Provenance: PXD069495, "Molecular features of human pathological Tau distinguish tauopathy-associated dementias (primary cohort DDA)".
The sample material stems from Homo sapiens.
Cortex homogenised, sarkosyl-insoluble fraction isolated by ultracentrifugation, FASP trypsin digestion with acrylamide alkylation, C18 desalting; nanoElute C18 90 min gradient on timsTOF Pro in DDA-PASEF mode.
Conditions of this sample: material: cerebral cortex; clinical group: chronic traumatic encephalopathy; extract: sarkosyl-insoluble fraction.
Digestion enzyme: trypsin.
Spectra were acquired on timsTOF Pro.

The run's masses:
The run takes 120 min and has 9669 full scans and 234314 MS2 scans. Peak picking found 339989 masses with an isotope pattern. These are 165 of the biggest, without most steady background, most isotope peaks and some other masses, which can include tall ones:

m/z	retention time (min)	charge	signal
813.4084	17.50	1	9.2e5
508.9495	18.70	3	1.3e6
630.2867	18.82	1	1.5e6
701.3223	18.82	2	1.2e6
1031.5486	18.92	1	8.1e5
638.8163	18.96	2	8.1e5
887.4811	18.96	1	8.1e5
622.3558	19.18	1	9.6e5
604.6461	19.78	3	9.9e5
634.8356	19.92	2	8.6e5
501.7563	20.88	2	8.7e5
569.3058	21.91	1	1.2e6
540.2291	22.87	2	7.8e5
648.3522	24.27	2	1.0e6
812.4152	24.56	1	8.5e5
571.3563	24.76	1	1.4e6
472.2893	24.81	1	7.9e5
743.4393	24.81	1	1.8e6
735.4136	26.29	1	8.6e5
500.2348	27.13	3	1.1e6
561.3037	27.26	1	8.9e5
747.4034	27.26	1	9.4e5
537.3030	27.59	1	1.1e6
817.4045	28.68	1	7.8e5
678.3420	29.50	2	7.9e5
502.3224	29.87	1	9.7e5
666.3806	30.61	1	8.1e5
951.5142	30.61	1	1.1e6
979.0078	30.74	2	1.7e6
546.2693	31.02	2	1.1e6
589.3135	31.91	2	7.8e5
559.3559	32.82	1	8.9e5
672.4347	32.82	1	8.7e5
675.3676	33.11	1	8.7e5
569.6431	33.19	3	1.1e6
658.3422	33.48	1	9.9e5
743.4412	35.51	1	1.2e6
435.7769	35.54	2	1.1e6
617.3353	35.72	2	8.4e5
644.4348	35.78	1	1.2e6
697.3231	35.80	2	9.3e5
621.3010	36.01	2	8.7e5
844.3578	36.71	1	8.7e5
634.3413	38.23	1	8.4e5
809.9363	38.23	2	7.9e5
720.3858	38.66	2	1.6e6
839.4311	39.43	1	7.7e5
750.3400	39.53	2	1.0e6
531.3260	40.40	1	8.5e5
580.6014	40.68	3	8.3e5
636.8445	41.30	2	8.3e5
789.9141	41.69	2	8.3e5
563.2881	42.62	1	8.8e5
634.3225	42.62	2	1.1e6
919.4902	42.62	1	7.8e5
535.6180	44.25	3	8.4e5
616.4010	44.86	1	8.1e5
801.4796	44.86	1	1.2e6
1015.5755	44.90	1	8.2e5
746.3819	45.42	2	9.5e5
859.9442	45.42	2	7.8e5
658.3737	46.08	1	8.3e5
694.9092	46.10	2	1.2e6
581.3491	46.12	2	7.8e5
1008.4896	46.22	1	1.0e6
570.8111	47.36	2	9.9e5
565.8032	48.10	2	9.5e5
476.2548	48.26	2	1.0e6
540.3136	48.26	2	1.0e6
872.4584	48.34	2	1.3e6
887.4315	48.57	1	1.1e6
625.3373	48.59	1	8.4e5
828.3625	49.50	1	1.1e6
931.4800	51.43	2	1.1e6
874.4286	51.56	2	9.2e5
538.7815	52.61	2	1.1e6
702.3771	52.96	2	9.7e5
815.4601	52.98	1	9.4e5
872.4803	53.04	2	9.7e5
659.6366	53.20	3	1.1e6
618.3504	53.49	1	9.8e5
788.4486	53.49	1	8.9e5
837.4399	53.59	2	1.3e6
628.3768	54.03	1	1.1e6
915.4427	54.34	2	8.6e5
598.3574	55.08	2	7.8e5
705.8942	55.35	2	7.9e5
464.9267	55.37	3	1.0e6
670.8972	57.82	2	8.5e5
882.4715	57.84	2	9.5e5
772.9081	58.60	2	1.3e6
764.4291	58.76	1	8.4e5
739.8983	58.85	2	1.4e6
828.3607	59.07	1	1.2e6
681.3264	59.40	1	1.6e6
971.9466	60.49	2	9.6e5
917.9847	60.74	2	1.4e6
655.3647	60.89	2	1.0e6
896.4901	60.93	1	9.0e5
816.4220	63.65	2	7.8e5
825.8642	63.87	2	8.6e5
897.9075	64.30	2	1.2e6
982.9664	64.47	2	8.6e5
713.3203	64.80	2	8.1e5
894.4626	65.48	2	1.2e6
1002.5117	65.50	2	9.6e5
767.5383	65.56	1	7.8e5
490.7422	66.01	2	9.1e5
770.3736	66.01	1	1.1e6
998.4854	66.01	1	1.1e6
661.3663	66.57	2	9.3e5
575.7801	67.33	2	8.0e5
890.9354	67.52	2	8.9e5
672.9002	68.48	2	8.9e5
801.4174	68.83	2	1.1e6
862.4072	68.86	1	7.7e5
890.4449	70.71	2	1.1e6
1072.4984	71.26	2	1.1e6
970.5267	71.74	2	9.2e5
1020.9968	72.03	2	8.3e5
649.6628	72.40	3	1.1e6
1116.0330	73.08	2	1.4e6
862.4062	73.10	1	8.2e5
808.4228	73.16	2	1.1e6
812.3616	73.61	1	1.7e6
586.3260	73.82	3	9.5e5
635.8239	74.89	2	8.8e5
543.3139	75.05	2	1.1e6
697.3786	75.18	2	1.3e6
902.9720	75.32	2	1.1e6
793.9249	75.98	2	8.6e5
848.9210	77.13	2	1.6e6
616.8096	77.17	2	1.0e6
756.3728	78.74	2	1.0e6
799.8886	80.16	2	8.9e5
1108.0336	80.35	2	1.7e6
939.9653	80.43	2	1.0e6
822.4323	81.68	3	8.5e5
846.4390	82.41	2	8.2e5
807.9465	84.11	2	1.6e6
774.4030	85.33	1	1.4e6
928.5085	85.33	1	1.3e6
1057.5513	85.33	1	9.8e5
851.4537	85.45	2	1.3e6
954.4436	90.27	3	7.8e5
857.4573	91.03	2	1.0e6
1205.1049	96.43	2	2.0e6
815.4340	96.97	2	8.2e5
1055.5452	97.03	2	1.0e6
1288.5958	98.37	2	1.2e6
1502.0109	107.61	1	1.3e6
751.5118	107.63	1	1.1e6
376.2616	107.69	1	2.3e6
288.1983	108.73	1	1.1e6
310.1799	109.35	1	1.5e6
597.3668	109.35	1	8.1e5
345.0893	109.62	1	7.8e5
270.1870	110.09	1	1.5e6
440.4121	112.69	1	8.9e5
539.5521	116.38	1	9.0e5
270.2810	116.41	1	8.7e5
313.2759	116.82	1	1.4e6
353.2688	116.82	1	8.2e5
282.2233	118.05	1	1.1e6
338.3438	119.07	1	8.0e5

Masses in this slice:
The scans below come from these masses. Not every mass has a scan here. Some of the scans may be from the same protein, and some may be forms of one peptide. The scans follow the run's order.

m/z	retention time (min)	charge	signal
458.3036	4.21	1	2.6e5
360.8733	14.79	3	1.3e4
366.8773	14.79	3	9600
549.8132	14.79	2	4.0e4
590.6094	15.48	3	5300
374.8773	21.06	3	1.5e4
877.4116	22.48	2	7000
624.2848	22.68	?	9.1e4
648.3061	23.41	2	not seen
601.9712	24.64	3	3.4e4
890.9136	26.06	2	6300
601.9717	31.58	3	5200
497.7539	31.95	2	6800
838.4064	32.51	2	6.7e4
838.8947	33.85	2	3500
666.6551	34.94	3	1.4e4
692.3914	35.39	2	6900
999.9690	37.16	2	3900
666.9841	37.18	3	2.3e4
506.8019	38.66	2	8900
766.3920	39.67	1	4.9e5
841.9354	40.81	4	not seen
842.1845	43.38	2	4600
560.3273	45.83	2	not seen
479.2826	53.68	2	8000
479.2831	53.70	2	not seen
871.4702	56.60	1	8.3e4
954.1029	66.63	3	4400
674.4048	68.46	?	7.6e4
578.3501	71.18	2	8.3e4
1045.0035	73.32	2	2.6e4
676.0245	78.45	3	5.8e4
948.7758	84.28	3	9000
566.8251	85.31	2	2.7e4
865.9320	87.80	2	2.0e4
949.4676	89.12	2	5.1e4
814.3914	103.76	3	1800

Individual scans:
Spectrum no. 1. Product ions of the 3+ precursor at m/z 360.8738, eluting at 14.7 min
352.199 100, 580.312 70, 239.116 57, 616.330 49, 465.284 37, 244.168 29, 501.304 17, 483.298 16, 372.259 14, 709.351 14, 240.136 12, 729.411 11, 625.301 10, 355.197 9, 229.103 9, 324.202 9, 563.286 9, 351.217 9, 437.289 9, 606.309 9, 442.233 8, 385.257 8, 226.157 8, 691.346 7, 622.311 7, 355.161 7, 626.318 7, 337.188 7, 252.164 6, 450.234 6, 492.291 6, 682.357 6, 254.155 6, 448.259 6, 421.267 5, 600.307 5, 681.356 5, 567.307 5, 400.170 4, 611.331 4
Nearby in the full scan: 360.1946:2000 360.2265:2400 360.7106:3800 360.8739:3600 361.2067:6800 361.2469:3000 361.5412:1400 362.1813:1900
Rank 1: unassigned

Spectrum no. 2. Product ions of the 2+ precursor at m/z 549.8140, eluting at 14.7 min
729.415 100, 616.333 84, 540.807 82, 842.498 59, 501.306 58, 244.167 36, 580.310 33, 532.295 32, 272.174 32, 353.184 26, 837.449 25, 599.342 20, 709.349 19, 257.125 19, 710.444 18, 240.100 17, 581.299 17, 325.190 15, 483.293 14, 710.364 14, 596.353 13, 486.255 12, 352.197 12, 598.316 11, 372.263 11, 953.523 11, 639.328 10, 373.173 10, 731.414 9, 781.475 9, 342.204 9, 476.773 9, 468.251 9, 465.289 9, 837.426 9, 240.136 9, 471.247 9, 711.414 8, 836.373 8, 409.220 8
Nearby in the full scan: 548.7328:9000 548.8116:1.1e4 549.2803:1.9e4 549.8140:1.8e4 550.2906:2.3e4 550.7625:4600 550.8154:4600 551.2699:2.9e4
Rank 1: QQILDEKPK (confidence 0.99)
From: 1-phosphatidylinositol 4,5-bisphosphate phosphodiesterase beta-1 (PLCB1, Q9NQ66)
Labelled peaks:
ion	m/z
b2-NH3	240.10
y2	244.17
b2	257.13
int ILD	342.20
b3-H2O	352.20
b3-NH3	353.18
y3	372.26
int DEK	373.17
b4-H2O	465.29
b8-NH3 2+	468.25
int ILDE	471.25
y8-H2O 2+	476.77
b4	483.29
int LDEK	486.26
y4	501.31
prec-H2O 2+	540.81
b5-H2O	580.31
b5-NH3	581.30
b5	598.32
y5	616.33
b6-H2O	709.35
y6-H2O	711.41
y6	729.42
b7-H2O	837.45
y7	842.50
y8-NH3	953.52

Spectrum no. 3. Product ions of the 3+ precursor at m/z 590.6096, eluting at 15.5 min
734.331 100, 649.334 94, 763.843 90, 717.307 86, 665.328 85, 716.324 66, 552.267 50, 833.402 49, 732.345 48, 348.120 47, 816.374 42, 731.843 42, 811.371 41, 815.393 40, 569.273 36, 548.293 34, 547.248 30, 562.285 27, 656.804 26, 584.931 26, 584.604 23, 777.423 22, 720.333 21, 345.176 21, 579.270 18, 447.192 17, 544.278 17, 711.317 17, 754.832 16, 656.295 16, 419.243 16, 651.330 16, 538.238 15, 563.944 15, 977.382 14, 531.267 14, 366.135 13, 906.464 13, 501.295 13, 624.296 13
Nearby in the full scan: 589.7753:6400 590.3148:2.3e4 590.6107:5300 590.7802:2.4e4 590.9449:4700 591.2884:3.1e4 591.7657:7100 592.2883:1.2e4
Rank 1: DKSQM(ox)EEEKTEMIR (confidence 0.99)
From: 1-phosphatidylinositol 4,5-bisphosphate phosphodiesterase beta-1 (PLCB1, Q9NQ66)
Labelled peaks:
ion	m/z
y3	419.24
y4-NH3	531.27
y4	548.29
y13 3+	552.27
prec-CH4SO 3+	569.27
prec-H2O 3+	584.60
prec-NH3 3+	584.93
y10-CH4SO 2+	624.30
y5	649.33
y10 2+	656.30
y11-H2O 2+	711.32
y11 2+	720.33
y12-CH4SO 2+	731.84
y12-CH4SO 2+ M+1	732.35
y12-H2O 2+	754.83
y12 2+	763.84
y6	777.42
y7	906.46

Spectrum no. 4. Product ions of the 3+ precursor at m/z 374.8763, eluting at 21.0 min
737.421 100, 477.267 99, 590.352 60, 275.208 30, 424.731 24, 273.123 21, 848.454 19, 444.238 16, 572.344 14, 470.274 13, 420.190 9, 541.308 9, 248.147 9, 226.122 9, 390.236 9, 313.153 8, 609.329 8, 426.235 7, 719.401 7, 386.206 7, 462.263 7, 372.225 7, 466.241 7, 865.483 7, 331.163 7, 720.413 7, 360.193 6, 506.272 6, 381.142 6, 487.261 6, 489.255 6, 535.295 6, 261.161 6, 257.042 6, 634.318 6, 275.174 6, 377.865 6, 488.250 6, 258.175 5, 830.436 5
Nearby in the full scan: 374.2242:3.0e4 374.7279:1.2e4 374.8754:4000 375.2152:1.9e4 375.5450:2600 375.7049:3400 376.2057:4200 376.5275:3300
Rank 1: ISGQFLSDKK (confidence 0.99)
From: 1-phosphatidylinositol 4,5-bisphosphate phosphodiesterase beta-1 (PLCB1, Q9NQ66) (or a close relative)
Labelled peaks:
ion	m/z
int FL	261.16
y2	275.21
int SDK-H2O	313.15
int SDK	331.16
y3-H2O	372.23
b4	386.21
y3	390.24
int SGQF	420.19
y7-NH3 2+	424.73
y4	477.27
y5-H2O	572.34
y5	590.35
y6-H2O	719.40
y6	737.42
y7-NH3	848.45
y7	865.48

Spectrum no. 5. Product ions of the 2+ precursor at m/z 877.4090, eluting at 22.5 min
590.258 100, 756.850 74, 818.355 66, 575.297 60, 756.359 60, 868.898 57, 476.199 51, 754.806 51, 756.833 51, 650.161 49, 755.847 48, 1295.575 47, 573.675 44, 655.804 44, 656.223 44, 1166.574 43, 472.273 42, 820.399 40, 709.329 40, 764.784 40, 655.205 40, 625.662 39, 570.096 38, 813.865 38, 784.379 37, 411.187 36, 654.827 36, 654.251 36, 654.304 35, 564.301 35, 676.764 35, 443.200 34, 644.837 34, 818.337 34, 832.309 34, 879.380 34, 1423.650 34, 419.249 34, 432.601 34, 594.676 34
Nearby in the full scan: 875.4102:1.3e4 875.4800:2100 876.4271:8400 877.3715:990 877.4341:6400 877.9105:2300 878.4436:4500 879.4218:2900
Rank 1: DKSQMEEEKTEMIR (confidence 0.90)
From: 1-phosphatidylinositol 4,5-bisphosphate phosphodiesterase beta-1 (PLCB1, Q9NQ66)
Labelled peaks:
ion	m/z
y3	419.25
b5	590.26
y12 2+	755.85
prec-NH3 2+	868.90
y10	1295.58
y11	1423.65

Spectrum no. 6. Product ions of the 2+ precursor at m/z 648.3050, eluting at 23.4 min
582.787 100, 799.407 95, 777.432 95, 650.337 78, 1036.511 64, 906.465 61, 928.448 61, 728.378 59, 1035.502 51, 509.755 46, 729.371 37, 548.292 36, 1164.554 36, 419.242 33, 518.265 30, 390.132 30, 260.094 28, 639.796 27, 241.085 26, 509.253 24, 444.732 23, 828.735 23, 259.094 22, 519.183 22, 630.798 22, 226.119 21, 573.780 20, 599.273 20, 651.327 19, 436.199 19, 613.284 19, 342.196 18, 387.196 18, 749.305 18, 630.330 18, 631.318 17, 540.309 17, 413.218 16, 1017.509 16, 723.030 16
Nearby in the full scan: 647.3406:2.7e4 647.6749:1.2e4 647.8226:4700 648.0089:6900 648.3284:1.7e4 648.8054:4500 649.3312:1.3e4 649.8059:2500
Compared with scan 3, this peptide measures about 474.21 Da lighter. Recurring here: that scan's y3, y4, y6 and y7.
Rank 1: MEEEKTEMIR (confidence 0.99)
From: 1-phosphatidylinositol 4,5-bisphosphate phosphodiesterase beta-1 (PLCB1, Q9NQ66)
Labelled peaks:
ion	m/z
int EE	259.09
b3	390.13
y3	419.24
y7-H2O 2+	444.73
y8-H2O 2+	509.25
y8-NH3 2+	509.76
y8 2+	518.27
b4	519.18
y4	548.29
y9-H2O 2+	573.78
y9 2+	582.79
y5-H2O	631.32
prec-NH3 2+	639.80
y6	777.43
y7	906.47
y8-H2O	1017.51
y8	1035.50
y8 M+1	1036.51
y9	1164.55

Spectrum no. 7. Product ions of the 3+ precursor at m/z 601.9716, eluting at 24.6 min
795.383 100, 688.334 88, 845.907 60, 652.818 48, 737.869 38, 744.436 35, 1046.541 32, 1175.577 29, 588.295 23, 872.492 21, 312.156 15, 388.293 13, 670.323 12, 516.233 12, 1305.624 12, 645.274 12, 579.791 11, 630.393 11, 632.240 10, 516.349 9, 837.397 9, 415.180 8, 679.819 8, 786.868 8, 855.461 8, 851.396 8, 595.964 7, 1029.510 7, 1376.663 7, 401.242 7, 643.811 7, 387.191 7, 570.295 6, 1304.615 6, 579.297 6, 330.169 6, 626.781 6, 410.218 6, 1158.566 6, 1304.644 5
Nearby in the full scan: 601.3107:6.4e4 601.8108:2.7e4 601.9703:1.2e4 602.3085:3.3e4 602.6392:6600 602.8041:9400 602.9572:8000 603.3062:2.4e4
Rank 1: LTDVAEEC(pam)QNNQLKK (confidence 0.99)
From: 1-phosphatidylinositol 4,5-bisphosphate phosphodiesterase beta-1 (PLCB1, Q9NQ66)
Labelled peaks:
ion	m/z
b3-H2O	312.16
b3	330.17
y3	388.29
int DVAE	415.18
y4	516.35
y9 2+	588.30
prec-H2O 3+	595.96
y5	630.39
y10-H2O 2+	643.81
y10 2+	652.82
y11-NH3 2+	679.82
y11 2+	688.33
y12 2+	737.87
y6	744.44
y13-NH3 2+	786.87
y13 2+	795.38
y14-NH3 2+	837.40
y14 2+	845.91
y7-NH3	855.46
y7	872.49
y8-NH3	1029.51
y8	1046.54
y9-NH3	1158.57
y9	1175.58
y10	1304.62

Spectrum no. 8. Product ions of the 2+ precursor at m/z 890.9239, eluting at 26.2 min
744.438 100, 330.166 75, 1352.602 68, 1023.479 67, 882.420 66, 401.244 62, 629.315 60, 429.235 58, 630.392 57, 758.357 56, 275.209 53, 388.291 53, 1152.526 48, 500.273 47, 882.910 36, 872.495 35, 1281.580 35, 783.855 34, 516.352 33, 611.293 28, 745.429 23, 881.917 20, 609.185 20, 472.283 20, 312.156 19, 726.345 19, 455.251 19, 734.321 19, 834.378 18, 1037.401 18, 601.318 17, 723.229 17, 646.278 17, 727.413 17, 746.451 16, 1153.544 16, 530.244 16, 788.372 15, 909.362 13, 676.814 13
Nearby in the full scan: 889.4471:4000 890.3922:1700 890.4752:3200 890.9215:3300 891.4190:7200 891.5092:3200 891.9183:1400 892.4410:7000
Relative to scan 7, the neutral mass is about 23.06 Da lighter. Recurring here: scan 7's b3, y3, y4, y5, y6 and y7. Shifted by that mass, divided by the ion's charge: that scan's y8 to 1023.48, y9 to 1152.53, y10 to 1281.58, y11 2+ to 676.81, y12 2+ to 726.35.
Rank 1: LTDVAEEC(triox)QNNQLKK (confidence 0.90)
From: 1-phosphatidylinositol 4,5-bisphosphate phosphodiesterase beta-1 (PLCB1, Q9NQ66)
Labelled peaks:
ion	m/z
y2	275.21
b3-H2O	312.16
b3	330.17
y3	388.29
b4	429.24
b5	500.27
y4	516.35
a6	601.32
b6-H2O	611.29
b6	629.32
y5	630.39
y11 2+	676.81
y12 2+	726.35
y6-NH3	727.41
y6	744.44
b7	758.36
y13 2+	783.86
y14 2+	834.38
y7	872.50
prec-H2O 2+	881.92
prec-NH3 2+	882.42
b8	909.36
y8	1023.48
b9	1037.40
y9	1152.53
y10	1281.58
y11	1352.60

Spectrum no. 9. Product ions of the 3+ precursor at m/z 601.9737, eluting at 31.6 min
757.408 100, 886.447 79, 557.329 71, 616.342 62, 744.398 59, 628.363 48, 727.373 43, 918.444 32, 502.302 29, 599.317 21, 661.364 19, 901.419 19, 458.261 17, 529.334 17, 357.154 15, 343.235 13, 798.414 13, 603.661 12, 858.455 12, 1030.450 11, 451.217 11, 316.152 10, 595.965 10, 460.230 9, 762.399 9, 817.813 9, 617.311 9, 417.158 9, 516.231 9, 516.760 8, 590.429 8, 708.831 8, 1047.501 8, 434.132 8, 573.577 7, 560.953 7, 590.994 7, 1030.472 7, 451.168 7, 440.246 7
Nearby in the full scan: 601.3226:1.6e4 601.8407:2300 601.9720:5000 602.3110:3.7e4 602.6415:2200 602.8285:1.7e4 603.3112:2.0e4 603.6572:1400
Rank 1: KLTDVAEEC(pam)QNNQLK (confidence 0.99)
From: 1-phosphatidylinositol 4,5-bisphosphate phosphodiesterase beta-1 (PLCB1, Q9NQ66)
Labelled peaks:
ion	m/z
int TDV	316.15
b3	343.24
int QNN	357.15
int C(pam)QN	417.16
b4-H2O	440.25
y7-NH3 2+	451.22
b4	458.26
y4	502.30
a5	529.33
b5	557.33
prec-H2O 3+	595.97
y5-NH3	599.32
y5	616.34
b6	628.36
b12 2+	708.83
y6-NH3	727.37
y6	744.40
b7	757.41
a8	858.46
b8	886.45
y7-NH3	901.42
y7	918.44
y8-NH3	1030.47
y8	1047.50

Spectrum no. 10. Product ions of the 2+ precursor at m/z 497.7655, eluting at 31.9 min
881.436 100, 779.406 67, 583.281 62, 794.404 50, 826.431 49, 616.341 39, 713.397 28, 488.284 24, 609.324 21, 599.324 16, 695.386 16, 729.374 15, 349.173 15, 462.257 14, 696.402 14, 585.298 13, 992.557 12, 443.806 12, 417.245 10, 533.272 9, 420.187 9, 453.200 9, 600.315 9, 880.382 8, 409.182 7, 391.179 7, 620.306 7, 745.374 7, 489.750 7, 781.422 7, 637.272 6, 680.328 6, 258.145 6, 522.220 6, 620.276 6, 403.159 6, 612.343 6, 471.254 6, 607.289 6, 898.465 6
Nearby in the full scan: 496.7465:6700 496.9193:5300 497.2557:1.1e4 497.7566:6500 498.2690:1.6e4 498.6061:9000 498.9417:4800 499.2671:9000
Compared with scan 4, the neutral mass is about 128.09 Da lighter. Moved by the same mass: that scan's y4 to 349.17 (y3 here), y5 to 462.26 (y4 here), y6 to 609.32 (y5 here).
Rank 1: ISGQFLSDK (confidence 0.99)
From: 1-phosphatidylinositol 4,5-bisphosphate phosphodiesterase beta-1 (PLCB1, Q9NQ66) (or a close relative)
Labelled peaks:
ion	m/z
b3	258.15
y3	349.17
int SGQF	420.19
y4	462.26
b5	533.27
y5	609.32
y7	794.40
y8	881.44

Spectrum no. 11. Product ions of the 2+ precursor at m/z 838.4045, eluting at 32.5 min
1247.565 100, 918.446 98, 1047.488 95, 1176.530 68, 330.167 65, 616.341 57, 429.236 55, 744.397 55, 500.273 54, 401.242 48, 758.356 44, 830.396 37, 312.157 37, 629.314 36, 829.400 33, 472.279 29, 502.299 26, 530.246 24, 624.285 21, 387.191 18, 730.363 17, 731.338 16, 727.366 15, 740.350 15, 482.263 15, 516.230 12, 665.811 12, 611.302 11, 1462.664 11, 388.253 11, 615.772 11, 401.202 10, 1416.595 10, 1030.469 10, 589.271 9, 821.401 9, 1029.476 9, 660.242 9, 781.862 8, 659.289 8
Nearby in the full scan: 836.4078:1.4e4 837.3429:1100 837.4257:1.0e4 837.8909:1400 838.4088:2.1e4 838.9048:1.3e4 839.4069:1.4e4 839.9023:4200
Against scan 7, this peptide measures about 128.10 Da lighter. Recurring here: scan 7's b3. Moved by the same mass: that scan's y4 to 388.25 (y3 here), y5 to 502.30 (y4 here), y6 to 616.34 (y5 here), y7 to 744.40 (y6 here), y8 to 918.45 (y7 here).
Rank 1: LTDVAEEC(pam)QNNQLK (confidence 0.99)
From: 1-phosphatidylinositol 4,5-bisphosphate phosphodiesterase beta-1 (PLCB1, Q9NQ66)
Labelled peaks:
ion	m/z
b3-H2O	312.16
b3	330.17
y3	388.25
a4	401.24
b4	429.24
a5	472.28
b5-H2O	482.26
b5	500.27
y4	502.30
b6-H2O	611.30
y10-NH3 2+	615.77
y5	616.34
y10 2+	624.29
b6	629.31
y6-NH3	727.37
a7	730.36
y12 2+	731.34
b7-H2O	740.35
y6	744.40
b7	758.36
y13 2+	781.86
prec-H2O 2+	829.40
y7	918.45
y8-H2O	1029.48
y8-NH3	1030.47
y8	1047.49
y9	1176.53
y10	1247.57
b12	1416.60

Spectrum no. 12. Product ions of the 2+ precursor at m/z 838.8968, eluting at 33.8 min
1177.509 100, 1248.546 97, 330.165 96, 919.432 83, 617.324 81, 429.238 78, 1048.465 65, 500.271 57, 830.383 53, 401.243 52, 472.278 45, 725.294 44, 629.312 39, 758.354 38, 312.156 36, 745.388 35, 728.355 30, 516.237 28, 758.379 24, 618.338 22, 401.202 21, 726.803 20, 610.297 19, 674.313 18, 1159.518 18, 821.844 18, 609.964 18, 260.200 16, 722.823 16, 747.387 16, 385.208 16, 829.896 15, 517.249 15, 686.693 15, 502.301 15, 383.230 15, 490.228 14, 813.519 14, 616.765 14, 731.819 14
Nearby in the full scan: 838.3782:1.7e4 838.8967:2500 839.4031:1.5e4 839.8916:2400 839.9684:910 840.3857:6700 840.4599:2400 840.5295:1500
Against scan 11, the neutral mass is about 0.98 Da heavier. Shared peaks include that scan's b3, b4, b5, b6, b7 and y4. Shifted by that mass: that scan's y5 to 617.32, y6 to 745.39, y7 to 919.43, y8 to 1048.47, y9 to 1177.51.
Rank 1: LTDVAEEC(pam)QN(deam)NQLK (confidence 0.75) or LTDVAEEC(pam)QNN(deam)QLK (confidence 0.15) or LTDVAEEC(pam)QNNQ(deam)LK (confidence 0.05)
Localization is not certain.
From: 1-phosphatidylinositol 4,5-bisphosphate phosphodiesterase beta-1 (PLCB1, Q9NQ66)
Labelled peaks for the first candidate:
ion	m/z
y2	260.20
b3-H2O	312.16
b3	330.17
b4	429.24
a5	472.28
b5	500.27
y4	502.30
y8-NH3 2+	516.24
y5	617.32
b6	629.31
y11 2+	674.31
y12-H2O 2+	722.82
y6-NH3	728.36
y12 2+	731.82
y6	745.39
b7	758.35
prec-H2O 2+	829.90
prec-NH3 2+	830.38
y7	919.43
y8	1048.47
y9-H2O	1159.52
y9	1177.51
y10	1248.55

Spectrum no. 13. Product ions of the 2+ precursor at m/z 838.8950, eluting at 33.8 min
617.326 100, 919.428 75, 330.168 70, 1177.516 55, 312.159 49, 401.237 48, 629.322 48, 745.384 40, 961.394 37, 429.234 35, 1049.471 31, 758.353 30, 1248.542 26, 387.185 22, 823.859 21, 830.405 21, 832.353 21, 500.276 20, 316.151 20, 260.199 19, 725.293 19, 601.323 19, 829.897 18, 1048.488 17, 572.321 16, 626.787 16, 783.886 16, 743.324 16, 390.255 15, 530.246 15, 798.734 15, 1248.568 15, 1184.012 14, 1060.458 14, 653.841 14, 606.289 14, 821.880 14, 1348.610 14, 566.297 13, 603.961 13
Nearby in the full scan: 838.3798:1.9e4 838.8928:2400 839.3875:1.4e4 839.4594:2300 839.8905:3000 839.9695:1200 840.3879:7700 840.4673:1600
Rank 1: LTDVAEEC(pam)QNN(deam)QLK (confidence 0.40) or LTDVAEEC(pam)QN(deam)NQLK (confidence 0.30) or LTDVAEEC(pam)QNNQ(deam)LK (confidence 0.25)
Localization is not certain.
From: 1-phosphatidylinositol 4,5-bisphosphate phosphodiesterase beta-1 (PLCB1, Q9NQ66)
Labelled peaks for the first candidate:
ion	m/z
y2	260.20
b3-H2O	312.16
int TDV	316.15
b3	330.17
int TDVA	387.19
a4	401.24
b4	429.23
b5	500.28
a6	601.32
y5	617.33
b6	629.32
y6	745.38
b7	758.35
prec-H2O 2+	829.90
prec-H2O 2+ M+1	830.41
y7	919.43
y8	1048.49
b9	1060.46
y9	1177.52
y10	1248.54

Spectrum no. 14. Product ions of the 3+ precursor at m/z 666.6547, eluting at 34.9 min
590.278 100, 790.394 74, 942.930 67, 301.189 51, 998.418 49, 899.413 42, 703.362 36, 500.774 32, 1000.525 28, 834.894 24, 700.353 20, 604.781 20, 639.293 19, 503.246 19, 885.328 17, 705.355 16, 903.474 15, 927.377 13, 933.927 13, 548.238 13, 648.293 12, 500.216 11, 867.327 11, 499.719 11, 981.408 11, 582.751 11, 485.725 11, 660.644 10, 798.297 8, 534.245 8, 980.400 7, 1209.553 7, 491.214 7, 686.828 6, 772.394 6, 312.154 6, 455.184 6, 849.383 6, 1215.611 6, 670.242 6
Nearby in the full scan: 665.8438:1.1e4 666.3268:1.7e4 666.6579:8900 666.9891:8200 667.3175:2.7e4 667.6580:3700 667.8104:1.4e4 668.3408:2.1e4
Rank 1: ISEDSNHGSAPLSLSSDPGK (confidence 0.99)
From: 1-phosphatidylinositol 4,5-bisphosphate phosphodiesterase beta-1 (PLCB1, Q9NQ66)
Labelled peaks:
ion	m/z
y3	301.19
b3-H2O	312.15
b9-H2O 2+	455.18
y10 2+	500.77
y5	503.25
b11 2+	548.24
y6	590.28
b12 2+	604.78
b13-H2O 2+	639.29
b13 2+	648.29
prec-H2O 3+	660.64
y7	703.36
y8	790.39
y17 2+	834.89
b17 2+	849.38
y18 2+	899.41
y9	903.47
b9	927.38
y19-H2O 2+	933.93
y19 2+	942.93
b10-H2O	980.40
b10	998.42
y10	1000.53
y13	1215.61

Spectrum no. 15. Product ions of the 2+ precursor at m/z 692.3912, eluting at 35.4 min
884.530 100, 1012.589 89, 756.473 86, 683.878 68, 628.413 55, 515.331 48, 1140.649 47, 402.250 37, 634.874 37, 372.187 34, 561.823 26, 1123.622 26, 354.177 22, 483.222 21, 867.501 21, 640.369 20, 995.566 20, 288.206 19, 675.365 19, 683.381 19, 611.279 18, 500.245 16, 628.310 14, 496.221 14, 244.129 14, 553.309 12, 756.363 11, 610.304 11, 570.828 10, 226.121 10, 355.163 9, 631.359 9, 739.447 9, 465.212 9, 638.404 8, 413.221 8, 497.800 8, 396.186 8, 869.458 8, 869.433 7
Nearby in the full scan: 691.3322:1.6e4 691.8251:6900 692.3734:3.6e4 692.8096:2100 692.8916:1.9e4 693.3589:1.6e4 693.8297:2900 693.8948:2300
Rank 1: DKQQQQLLNLR (confidence 0.99)
From: 1-phosphatidylinositol 4,5-bisphosphate phosphodiesterase beta-1 (PLCB1, Q9NQ66)
Labelled peaks:
ion	m/z
b2-H2O	226.12
b2	244.13
y2	288.21
b3-H2O	354.18
b3-NH3	355.16
b3	372.19
y3	402.25
b4-NH3	483.22
b4	500.25
y4	515.33
y9 2+	570.83
b5-NH3	611.28
b5	628.31
y5	628.41
y10 2+	634.87
prec-H2O 2+	683.38
prec-NH3 2+	683.88
y6-NH3	739.45
b6	756.36
y6	756.47
y7-NH3	867.50
y7	884.53
y8-NH3	995.57
y8	1012.59
y9-NH3	1123.62
y9	1140.65

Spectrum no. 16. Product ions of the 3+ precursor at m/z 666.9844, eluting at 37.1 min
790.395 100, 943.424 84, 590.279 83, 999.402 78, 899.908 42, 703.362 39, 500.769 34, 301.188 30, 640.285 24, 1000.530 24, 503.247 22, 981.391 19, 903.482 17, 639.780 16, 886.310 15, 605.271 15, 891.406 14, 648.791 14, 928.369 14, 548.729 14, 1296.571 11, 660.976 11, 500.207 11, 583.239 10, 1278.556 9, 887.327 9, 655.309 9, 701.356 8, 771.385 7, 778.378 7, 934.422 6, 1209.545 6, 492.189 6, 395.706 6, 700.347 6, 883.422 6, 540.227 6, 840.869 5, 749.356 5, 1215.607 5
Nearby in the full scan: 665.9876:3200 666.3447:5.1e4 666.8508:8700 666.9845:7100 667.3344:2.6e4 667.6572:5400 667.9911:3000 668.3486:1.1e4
Compared with scan 14, the neutral mass is about 0.99 Da heavier. Recurring here: that scan's y3, y5, y6, y7, y8, y9, y10 and y10 2+. Moved by the same mass, divided by the ion's charge: scan 14's b9 to 928.37, b10 to 999.40, b11 2+ to 548.73, b12 2+ to 605.27, b13 2+ to 648.79.
Rank 1: ISEDSN(deam)HGSAPLSLSSDPGK (confidence 0.90)
From: 1-phosphatidylinositol 4,5-bisphosphate phosphodiesterase beta-1 (PLCB1, Q9NQ66)
Labelled peaks:
ion	m/z
y3	301.19
y8 2+	395.71
b10 2+	500.21
y10 2+	500.77
y5	503.25
b11 2+	548.73
y6	590.28
b12 2+	605.27
b13-H2O 2+	639.78
b13-H2O 2+ M+1	640.29
b13 2+	648.79
prec-H2O 3+	660.98
y7	703.36
y8	790.40
b17-H2O 2+	840.87
y18 2+	899.91
y9	903.48
b9	928.37
y19-H2O 2+	934.42
y19 2+	943.42
b10-H2O	981.39
b10	999.40
y10	1000.53
b12	1209.55
b13-H2O	1278.56
b13	1296.57

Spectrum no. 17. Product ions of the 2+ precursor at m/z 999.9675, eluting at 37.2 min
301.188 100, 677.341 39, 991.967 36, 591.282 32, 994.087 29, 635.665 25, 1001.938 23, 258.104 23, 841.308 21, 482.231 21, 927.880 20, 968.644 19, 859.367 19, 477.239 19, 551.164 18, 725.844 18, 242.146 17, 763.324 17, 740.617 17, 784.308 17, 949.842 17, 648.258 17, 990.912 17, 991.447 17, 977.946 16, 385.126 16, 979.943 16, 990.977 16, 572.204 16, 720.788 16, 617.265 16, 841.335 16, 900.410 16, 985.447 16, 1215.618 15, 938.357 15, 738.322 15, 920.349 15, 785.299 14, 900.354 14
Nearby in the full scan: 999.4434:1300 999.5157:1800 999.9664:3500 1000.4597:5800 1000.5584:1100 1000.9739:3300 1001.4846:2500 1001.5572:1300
Rank 1: not identified

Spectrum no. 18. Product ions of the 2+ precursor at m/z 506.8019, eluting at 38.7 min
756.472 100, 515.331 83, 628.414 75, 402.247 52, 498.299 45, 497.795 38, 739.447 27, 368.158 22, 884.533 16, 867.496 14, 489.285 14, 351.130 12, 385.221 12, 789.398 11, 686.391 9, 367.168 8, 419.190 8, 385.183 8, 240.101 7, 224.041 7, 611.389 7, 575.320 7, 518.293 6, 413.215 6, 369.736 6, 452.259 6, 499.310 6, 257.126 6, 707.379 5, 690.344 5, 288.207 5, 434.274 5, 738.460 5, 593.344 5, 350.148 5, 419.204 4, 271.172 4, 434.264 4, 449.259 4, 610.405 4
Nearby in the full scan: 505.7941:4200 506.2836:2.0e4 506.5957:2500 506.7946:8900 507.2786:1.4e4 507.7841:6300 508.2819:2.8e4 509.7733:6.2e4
Compared with scan 15, this peptide measures about 371.18 Da lighter. Recurring here: scan 15's y2, y3, y4, y5, y6 and y7. Moved by the same mass: scan 15's b5 to 257.13 (b2 here), b6 to 385.18 (b3 here).
Rank 1: QQQLLNLR (confidence 0.99)
From: 1-phosphatidylinositol 4,5-bisphosphate phosphodiesterase beta-1 (PLCB1, Q9NQ66)
Labelled peaks:
ion	m/z
b2-NH3	240.10
b2	257.13
y2	288.21
b3-NH3	368.16
b3	385.18
y3-NH3	385.22
y3	402.25
prec-H2O 2+	497.80
y4-NH3	498.30
y4	515.33
b5-H2O	593.34
y5-NH3	611.39
y5	628.41
b6-H2O	707.38
y6-NH3	739.45
y6	756.47
y7-NH3	867.50
y7	884.53

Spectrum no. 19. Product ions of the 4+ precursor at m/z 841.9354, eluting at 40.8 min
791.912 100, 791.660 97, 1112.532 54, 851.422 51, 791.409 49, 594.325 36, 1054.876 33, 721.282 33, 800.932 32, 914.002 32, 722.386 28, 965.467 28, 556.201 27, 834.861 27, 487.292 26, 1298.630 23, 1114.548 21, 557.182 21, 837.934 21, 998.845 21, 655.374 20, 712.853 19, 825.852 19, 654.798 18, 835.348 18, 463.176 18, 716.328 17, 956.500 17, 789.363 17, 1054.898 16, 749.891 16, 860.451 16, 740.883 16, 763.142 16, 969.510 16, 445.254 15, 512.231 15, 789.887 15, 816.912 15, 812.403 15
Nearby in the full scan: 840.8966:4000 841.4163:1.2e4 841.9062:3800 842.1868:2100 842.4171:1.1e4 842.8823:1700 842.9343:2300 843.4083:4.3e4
Rank 1: none found

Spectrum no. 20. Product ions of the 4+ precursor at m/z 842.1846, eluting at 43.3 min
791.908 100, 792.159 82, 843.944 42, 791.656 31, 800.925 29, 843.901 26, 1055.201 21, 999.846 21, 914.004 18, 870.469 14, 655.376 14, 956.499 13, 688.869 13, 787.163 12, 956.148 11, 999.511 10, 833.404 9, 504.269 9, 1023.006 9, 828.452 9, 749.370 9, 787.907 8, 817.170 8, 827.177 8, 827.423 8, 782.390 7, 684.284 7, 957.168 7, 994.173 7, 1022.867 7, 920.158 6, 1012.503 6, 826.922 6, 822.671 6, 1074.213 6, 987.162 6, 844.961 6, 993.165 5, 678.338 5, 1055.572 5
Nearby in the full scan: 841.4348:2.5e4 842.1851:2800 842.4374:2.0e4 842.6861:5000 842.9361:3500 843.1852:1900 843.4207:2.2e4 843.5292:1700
Rank 1: TTPAEN(deam)GVNHTTTLTPKPPSQALHSQPAPGSVK with an M+1 precursor (confidence 0.45) or TTPAENGVN(deam)HTTTLTPKPPSQALHSQPAPGSVK with an M+1 precursor (confidence 0.10)
From: 1-phosphatidylinositol 4,5-bisphosphate phosphodiesterase beta-1 (PLCB1, Q9NQ66), if the peptide is right
Labelled peaks for the first candidate:
ion	m/z
y10 2+	504.27
y7	655.38
y16-H2O 2+	791.91
y16 2+	800.93
y9	870.47

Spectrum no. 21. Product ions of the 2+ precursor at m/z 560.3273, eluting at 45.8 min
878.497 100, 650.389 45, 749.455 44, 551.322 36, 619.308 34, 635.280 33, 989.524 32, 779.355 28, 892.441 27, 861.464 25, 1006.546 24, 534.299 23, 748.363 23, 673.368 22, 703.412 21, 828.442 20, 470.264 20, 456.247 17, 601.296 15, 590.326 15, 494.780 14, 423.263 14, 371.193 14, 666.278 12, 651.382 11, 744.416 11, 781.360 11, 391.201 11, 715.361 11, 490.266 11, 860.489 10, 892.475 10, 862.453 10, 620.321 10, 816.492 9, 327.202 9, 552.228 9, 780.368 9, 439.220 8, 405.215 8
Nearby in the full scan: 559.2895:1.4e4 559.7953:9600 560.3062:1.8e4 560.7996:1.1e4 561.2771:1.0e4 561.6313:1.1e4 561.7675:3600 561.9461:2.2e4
Rank 1: IQEVVQYIK (confidence 0.99)
From: 1-phosphatidylinositol 4,5-bisphosphate phosphodiesterase beta-1 (PLCB1, Q9NQ66)
Labelled peaks:
ion	m/z
int VVQ	327.20
b3	371.19
int VQY	391.20
int QYI	405.22
y3	423.26
int QEVV	456.25
b4	470.26
int VVQY	490.27
y8-H2O 2+	494.78
y4-NH3	534.30
y4	551.32
y5	650.39
y6	749.46
y7-H2O	860.49
y7-NH3	861.46
y7	878.50
y8-NH3	989.52
y8	1006.55

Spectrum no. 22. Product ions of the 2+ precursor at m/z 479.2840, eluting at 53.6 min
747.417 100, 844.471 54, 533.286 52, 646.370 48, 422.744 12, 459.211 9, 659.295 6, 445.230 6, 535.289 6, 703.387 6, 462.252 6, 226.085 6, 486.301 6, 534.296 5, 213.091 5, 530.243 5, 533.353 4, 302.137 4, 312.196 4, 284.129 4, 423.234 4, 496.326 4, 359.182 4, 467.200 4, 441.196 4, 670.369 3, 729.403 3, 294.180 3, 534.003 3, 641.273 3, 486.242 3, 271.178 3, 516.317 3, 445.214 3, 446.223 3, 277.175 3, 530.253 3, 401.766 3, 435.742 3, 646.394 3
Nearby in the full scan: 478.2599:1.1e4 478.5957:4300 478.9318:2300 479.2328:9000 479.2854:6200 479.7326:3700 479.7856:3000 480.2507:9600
Rank 1: LPTLAC(pam)LR (confidence 0.99)
From: 1-phosphatidylinositol 4,5-bisphosphate phosphodiesterase beta-1 (PLCB1, Q9NQ66)
Labelled peaks:
ion	m/z
y2-NH3	271.18
b3-H2O	294.18
b3	312.20
y7 2+	422.74
y3-NH3	445.23
y3	462.25
y4	533.29
y5	646.37
b6	670.37
y6-H2O	729.40
y6	747.42
y7	844.47

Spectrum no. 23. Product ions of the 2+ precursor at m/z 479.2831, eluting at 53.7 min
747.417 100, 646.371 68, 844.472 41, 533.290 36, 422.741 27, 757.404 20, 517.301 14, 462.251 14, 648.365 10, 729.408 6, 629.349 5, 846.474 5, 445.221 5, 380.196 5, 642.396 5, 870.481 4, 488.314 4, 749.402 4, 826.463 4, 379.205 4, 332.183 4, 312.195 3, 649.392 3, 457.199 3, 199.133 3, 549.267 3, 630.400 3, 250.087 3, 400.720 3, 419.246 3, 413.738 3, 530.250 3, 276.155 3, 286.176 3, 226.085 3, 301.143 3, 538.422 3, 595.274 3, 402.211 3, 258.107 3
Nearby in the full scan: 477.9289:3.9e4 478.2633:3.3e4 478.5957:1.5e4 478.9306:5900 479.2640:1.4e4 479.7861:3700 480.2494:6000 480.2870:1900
Same precursor as scan 22 and at about the same time. The peaks in common include scan 22's b3, y3, y4, y5, y6, y7 and y7 2+.
Rank 1: LPTLAC(pam)LR (confidence 0.99)
From: 1-phosphatidylinositol 4,5-bisphosphate phosphodiesterase beta-1 (PLCB1, Q9NQ66)
Labelled peaks:
ion	m/z
int TLA	286.18
b3	312.20
y7-H2O 2+	413.74
y7 2+	422.74
y3-NH3	445.22
y3	462.25
y4	533.29
y5-NH3	629.35
y5	646.37
y6-H2O	729.41
y6	747.42
y7-H2O	826.46
y7	844.47

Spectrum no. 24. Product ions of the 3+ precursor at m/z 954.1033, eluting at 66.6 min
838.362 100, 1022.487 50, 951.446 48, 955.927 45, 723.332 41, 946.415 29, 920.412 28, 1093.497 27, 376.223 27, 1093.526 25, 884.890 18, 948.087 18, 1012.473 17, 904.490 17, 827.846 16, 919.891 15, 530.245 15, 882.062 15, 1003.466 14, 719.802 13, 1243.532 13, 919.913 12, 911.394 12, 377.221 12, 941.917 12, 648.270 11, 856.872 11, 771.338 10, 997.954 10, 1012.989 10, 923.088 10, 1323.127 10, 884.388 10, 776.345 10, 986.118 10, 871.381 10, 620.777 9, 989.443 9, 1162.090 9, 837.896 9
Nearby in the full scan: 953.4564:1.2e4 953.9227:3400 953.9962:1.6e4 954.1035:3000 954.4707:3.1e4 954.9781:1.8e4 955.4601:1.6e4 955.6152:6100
Rank 1: SEPSSPDHGSSTIEQDLAALDAEM(ox)TQK (confidence 0.90)
From: 1-phosphatidylinositol 4,5-bisphosphate phosphodiesterase beta-1 (PLCB1, Q9NQ66)
Labelled peaks:
ion	m/z
y3	376.22
y6	723.33
b16 2+	827.85
y15-NH3 2+	837.90
y7	838.36
b17 2+	884.39
b17 2+ M+1	884.89
b18-NH3 2+	911.39
b18 2+	919.91
b19-H2O 2+	946.42
prec-H2O 3+	948.09
y8	951.45
b20-NH3 2+	1003.47
y19 2+	1012.47
y9	1022.49
y10	1093.53

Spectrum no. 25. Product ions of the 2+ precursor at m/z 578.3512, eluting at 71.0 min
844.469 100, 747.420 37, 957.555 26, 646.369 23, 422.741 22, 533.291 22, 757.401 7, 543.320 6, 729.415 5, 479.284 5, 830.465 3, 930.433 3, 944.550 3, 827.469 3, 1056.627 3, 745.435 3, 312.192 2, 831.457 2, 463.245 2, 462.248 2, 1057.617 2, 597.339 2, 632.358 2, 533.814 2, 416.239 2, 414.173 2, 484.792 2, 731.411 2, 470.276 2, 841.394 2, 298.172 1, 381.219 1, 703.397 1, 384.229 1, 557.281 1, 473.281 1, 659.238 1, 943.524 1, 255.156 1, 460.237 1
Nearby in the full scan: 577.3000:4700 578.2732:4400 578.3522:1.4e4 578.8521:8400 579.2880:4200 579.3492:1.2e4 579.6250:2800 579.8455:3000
Relative to scan 22, this peptide measures about 198.13 Da heavier. Recurring here: that scan's y3, y4, y5, y6, y7 and y7 2+.
Rank 1: VVLPTLAC(pam)LR (confidence 0.99)
From: 1-phosphatidylinositol 4,5-bisphosphate phosphodiesterase beta-1 (PLCB1, Q9NQ66)
Labelled peaks:
ion	m/z
int LPT	312.19
y7 2+	422.74
y3	462.25
y8-H2O 2+	470.28
y8 2+	479.28
y4	533.29
int PTLAC(pam)	557.28
y5	646.37
y6-H2O	729.42
y6	747.42
y7	844.47
y8	957.56
y9	1056.63

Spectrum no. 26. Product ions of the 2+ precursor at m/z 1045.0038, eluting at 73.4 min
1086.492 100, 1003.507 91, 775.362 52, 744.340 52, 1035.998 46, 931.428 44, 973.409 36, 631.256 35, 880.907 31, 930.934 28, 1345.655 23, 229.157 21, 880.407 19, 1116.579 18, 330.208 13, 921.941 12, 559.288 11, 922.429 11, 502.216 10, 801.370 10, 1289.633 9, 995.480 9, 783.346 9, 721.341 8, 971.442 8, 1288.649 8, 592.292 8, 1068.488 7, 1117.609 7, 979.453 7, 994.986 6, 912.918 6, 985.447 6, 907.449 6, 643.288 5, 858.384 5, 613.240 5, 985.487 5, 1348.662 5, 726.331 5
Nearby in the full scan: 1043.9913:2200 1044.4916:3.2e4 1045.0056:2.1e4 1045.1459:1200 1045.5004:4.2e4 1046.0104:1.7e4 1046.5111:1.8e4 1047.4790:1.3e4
Rank 1: TPSSEELGGDIPGKEFDTPL (confidence 0.98)
From: 1-phosphatidylinositol 4,5-bisphosphate phosphodiesterase beta-1 (PLCB1, Q9NQ66)
Labelled peaks:
ion	m/z
y2	229.16
y3	330.21
b5	502.22
int PGKEF	559.29
y5	592.29
b6-H2O	613.24
b6	631.26
int PSSEEL	643.29
y6	721.34
b7-H2O	726.33
b7	744.34
b8-H2O	783.35
b8	801.37
b9	858.38
b17 2+	880.41
b17 2+ M+1	880.91
b18-H2O 2+	921.94
b18-NH3 2+	922.43
b18 2+	930.93
b18 2+ M+1	931.43
b10	973.41
b19 2+	979.45
y9-H2O	985.49
y9	1003.51
prec-H2O 2+	1036.00
b11-H2O	1068.49
b11	1086.49
y10	1116.58
y12	1288.65
y13	1345.66

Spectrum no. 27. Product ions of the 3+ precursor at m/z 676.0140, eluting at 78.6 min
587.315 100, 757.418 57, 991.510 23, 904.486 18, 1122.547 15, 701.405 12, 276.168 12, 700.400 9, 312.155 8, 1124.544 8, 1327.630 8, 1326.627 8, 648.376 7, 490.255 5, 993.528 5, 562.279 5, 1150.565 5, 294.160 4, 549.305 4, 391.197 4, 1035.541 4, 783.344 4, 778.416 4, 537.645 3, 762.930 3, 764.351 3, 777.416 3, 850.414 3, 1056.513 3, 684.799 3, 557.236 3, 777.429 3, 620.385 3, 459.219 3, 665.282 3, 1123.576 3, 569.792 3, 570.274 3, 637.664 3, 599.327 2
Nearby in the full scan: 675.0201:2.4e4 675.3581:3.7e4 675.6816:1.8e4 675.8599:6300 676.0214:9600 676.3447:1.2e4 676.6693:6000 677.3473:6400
Rank 1: KVGTYVEVDMFGLPVDTR (confidence 0.99)
From: 1-phosphatidylinositol 4,5-bisphosphate phosphodiesterase beta-1 (PLCB1, Q9NQ66)
Labelled peaks:
ion	m/z
y2	276.17
y5 2+	294.16
int PVD	312.16
y3	391.20
y4	490.26
b5	549.31
y5	587.32
b6	648.38
y6	700.40
y7	757.42
b7	777.42
y8	904.49
b9	991.51
y9	1035.54
b10	1122.55
y10	1150.57
b12	1326.63
b12 M+1	1327.63

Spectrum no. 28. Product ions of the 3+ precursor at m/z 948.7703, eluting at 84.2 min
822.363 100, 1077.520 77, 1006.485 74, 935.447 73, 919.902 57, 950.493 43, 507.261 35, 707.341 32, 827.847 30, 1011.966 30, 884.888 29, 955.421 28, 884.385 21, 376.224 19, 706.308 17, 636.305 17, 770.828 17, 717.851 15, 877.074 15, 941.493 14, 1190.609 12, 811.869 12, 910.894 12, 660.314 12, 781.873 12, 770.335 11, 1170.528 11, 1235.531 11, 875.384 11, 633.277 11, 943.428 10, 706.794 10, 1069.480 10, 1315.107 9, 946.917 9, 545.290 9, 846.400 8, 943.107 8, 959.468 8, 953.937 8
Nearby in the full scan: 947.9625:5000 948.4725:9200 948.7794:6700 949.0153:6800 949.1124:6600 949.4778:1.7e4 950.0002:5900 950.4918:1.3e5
Compared with scan 24, this peptide measures about 16.00 Da lighter. Recurring here: scan 24's b16 2+, b17 2+, b18 2+ and y3. Shifted by that mass: that scan's y6 to 707.34, y7 to 822.36, y8 to 935.45, y9 to 1006.49, y10 to 1077.52.
Rank 1: SEPSSPDHGSSTIEQDLAALDAEMTQK (confidence 0.90)
From: 1-phosphatidylinositol 4,5-bisphosphate phosphodiesterase beta-1 (PLCB1, Q9NQ66)
Labelled peaks:
ion	m/z
y3	376.22
y4	507.26
y5	636.31
b14 2+	706.31
y6	707.34
b15 2+	770.34
y14 2+	781.87
y7	822.36
b16 2+	827.85
b17-H2O 2+	875.38
b17 2+	884.39
b17 2+ M+1	884.89
b18-H2O 2+	910.89
b18 2+	919.90
y8	935.45
prec-NH3 3+	943.11
b19-NH3 2+	946.92
b19 2+	955.42
y9	1006.49
b20 2+	1011.97
b21 2+	1069.48
y10	1077.52
y22-NH3 2+	1170.53
y11	1190.61

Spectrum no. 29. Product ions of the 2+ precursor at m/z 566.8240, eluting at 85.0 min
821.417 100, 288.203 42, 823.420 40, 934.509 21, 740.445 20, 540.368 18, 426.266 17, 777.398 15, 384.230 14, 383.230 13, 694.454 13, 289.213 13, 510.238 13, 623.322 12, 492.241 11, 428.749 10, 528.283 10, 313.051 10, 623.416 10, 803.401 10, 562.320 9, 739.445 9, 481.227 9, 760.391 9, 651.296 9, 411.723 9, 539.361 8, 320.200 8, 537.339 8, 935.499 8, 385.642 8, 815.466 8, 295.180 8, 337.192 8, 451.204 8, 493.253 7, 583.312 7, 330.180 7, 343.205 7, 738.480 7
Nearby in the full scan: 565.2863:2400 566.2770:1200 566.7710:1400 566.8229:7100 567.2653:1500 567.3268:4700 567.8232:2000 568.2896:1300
Compared with scan 25, the neutral mass is about 23.05 Da lighter. Moved by the same mass: scan 25's y4 to 510.24, y5 to 623.32, y7 to 821.42, y8 to 934.51.
Rank 1: VVLPTLAC(triox)LR (confidence 0.85)
From: 1-phosphatidylinositol 4,5-bisphosphate phosphodiesterase beta-1 (PLCB1, Q9NQ66)
Labelled peaks:
ion	m/z
y2	288.20
int PTLA	383.23
y4	510.24
y5	623.32
b6	623.42
b7	694.45
y7	821.42
y8	934.51

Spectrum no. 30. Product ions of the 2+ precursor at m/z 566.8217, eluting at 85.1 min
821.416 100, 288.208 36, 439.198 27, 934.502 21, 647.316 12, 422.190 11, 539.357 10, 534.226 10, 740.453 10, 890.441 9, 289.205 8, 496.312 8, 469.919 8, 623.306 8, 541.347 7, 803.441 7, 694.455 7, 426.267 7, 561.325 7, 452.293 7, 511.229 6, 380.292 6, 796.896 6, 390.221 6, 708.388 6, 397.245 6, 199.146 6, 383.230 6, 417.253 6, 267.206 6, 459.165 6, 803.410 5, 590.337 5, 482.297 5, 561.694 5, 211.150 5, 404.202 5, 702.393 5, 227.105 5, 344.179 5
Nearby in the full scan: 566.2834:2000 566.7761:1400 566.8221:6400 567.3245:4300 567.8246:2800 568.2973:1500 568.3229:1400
The same precursor as scan 29 and at about the same time. Shared peaks include that scan's b7, y2, y7 and y8.
Rank 1: VVLPTLAC(triox)LR (confidence 0.85)
From: 1-phosphatidylinositol 4,5-bisphosphate phosphodiesterase beta-1 (PLCB1, Q9NQ66)
Labelled peaks:
ion	m/z
b2	199.15
y2	288.21
int PTLA	383.23
y3	439.20
int PTLAC(triox)	534.23
y5	623.31
b7	694.46
y7-H2O	803.41
y7	821.42
y8	934.50

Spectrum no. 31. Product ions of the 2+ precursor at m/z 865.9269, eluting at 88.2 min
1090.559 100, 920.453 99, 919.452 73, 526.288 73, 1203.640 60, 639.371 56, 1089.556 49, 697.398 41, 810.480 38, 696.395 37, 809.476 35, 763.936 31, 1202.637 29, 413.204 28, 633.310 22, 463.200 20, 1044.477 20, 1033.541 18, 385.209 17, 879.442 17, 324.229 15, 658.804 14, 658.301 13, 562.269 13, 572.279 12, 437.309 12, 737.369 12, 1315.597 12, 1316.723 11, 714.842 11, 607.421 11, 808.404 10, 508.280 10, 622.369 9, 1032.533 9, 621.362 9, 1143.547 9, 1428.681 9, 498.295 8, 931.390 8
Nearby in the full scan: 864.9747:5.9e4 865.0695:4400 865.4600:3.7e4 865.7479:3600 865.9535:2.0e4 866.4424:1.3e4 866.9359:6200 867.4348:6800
Rank 1: HFDPFTEGIVDGIVAN (confidence 0.75)
From: 1-phosphatidylinositol 4,5-bisphosphate phosphodiesterase beta-1 (PLCB1, Q9NQ66), if the peptide is right
Labelled peaks:
ion	m/z
b10 2+	572.28
b12 2+	658.30
b12 2+ M+1	658.80
b13 2+	714.84
b8	931.39
b9	1044.48
b10	1143.55
b12	1315.60
b13	1428.68

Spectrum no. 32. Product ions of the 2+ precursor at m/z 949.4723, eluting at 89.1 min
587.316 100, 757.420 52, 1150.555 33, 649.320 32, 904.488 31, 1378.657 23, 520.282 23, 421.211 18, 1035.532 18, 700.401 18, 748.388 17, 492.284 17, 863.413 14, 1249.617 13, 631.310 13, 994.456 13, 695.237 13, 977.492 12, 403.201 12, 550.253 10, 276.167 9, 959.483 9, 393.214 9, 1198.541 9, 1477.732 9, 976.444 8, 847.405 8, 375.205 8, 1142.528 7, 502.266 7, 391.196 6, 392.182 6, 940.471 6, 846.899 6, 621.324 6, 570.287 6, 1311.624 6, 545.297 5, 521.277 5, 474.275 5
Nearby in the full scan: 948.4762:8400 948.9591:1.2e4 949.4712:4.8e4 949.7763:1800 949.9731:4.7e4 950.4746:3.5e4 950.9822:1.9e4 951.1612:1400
Relative to scan 27, this peptide measures about 128.09 Da lighter. Recurring here: scan 27's y2, y3, y5, y6, y7, y8, y9 and y10. Moved by the same mass: scan 27's b5 to 421.21 (b4 here), b6 to 520.28 (b5 here), b7 to 649.32 (b6 here), b9 to 863.41 (b8 here), b10 to 994.46 (b9 here).
Rank 1: VGTYVEVDMFGLPVDTR (confidence 0.99)
From: 1-phosphatidylinositol 4,5-bisphosphate phosphodiesterase beta-1 (PLCB1, Q9NQ66)
Labelled peaks:
ion	m/z
y2	276.17
y3	391.20
int YVE	392.18
a4	393.21
b4-H2O	403.20
b4	421.21
a5	492.28
b5-H2O	502.27
b5	520.28
y5-NH3	570.29
y5	587.32
a6	621.32
b6-H2O	631.31
b6	649.32
y6	700.40
b7	748.39
y7	757.42
b8	863.41
y8	904.49
prec-H2O 2+	940.47
b9-H2O	976.44
b9	994.46
y9	1035.53
y10	1150.56
b11	1198.54
y11	1249.62
b12	1311.62
y12	1378.66
y13	1477.73

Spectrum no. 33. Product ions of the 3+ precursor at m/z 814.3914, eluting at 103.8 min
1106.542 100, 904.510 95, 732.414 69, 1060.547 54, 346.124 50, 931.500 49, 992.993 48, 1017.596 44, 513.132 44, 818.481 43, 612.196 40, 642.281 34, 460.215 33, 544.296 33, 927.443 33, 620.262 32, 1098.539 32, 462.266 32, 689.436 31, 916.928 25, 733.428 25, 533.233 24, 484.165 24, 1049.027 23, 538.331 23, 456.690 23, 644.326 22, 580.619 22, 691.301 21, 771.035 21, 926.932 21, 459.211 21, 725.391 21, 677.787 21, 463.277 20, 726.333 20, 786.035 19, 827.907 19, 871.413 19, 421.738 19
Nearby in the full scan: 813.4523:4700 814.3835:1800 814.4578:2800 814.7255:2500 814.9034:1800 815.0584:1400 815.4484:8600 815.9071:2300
Rank 1: TEDLIQSVLTEVEAQTIEELK with an iron(III) ion in place of three protons (+52.911 Da) (unlocalised) (confidence 0.40)
From: 1-phosphatidylinositol 4,5-bisphosphate phosphodiesterase beta-1 (PLCB1, Q9NQ66), if the peptide is right
Labelled peaks:
ion	m/z
b3	346.12
y7-H2O 2+	421.74
b4	459.21
y6	732.41
y14 2+	827.91
y15 2+	871.41
y16-NH3 2+	926.93
y8	931.50
y9	1060.55

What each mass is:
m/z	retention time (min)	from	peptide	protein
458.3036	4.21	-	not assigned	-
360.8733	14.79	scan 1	not assigned	-
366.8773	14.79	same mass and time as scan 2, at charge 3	QQILDEKPK	PLCB1
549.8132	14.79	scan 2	QQILDEKPK	PLCB1
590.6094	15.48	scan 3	DKSQM(ox)EEEKTEMIR	PLCB1
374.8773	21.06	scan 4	ISGQFLSDKK	PLCB1 (or a close relative)
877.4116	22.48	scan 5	DKSQMEEEKTEMIR	PLCB1
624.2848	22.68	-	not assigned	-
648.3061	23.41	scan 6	MEEEKTEMIR	PLCB1
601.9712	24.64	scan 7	LTDVAEEC(pam)QNNQLKK	PLCB1
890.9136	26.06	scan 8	LTDVAEEC(triox)QNNQLKK	PLCB1
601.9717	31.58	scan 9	KLTDVAEEC(pam)QNNQLK	PLCB1
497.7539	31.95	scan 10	ISGQFLSDK	PLCB1 (or a close relative)
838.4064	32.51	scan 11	LTDVAEEC(pam)QNNQLK	PLCB1
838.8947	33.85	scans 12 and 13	LTDVAEEC(pam)QN(deam)NQLK (site uncertain)	PLCB1
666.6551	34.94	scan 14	ISEDSNHGSAPLSLSSDPGK	PLCB1
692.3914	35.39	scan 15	DKQQQQLLNLR	PLCB1
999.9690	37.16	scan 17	not assigned	-
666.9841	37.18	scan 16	ISEDSN(deam)HGSAPLSLSSDPGK	PLCB1
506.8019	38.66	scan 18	QQQLLNLR	PLCB1
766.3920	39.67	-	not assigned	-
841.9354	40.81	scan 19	not assigned	-
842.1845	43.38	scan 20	TTPAEN(deam)GVNHTTTLTPKPPSQALHSQPAPGSVK with an M+1 precursor (only a guess)	PLCB1, if the peptide is right
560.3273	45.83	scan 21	IQEVVQYIK	PLCB1
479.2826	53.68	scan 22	LPTLAC(pam)LR	PLCB1
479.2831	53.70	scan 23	LPTLAC(pam)LR	PLCB1
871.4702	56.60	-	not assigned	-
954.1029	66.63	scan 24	SEPSSPDHGSSTIEQDLAALDAEM(ox)TQK	PLCB1
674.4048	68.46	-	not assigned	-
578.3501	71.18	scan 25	VVLPTLAC(pam)LR	PLCB1
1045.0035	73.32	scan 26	TPSSEELGGDIPGKEFDTPL	PLCB1
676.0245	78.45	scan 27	KVGTYVEVDMFGLPVDTR	PLCB1
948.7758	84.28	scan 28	SEPSSPDHGSSTIEQDLAALDAEMTQK	PLCB1
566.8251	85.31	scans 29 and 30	VVLPTLAC(triox)LR	PLCB1
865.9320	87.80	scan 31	HFDPFTEGIVDGIVAN (uncertain)	PLCB1, if the peptide is right
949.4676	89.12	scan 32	VGTYVEVDMFGLPVDTR	PLCB1
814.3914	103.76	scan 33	TEDLIQSVLTEVEAQTIEELK and an iron(III) ion in place of three protons (+52.911 Da), position not fixed by the fragments (only a guess)	PLCB1, if the peptide is right

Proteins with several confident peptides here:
- Scans 2, 3, 4, 5, 6, 7, 8, 9, 10, 11, 12, 13, 14, 15, 16, 18, 21, 22, 23, 24, 25, 26, 27, 28, 29, 30 and 32: 18 peptides of 1-phosphatidylinositol 4,5-bisphosphate phosphodiesterase beta-1 (PLCB1, Q9NQ66). These scans cover residues 683-709, 737-746, 978-1004, 1010-1020, 1041-1056, 1087-1100, 1103-1111, 1133-1141, 1173-1192 and 1197-1216 of its 1216 residues. 2 of the peptides could also come from a close relative. Scans 20, 31 and 33 may belong here too.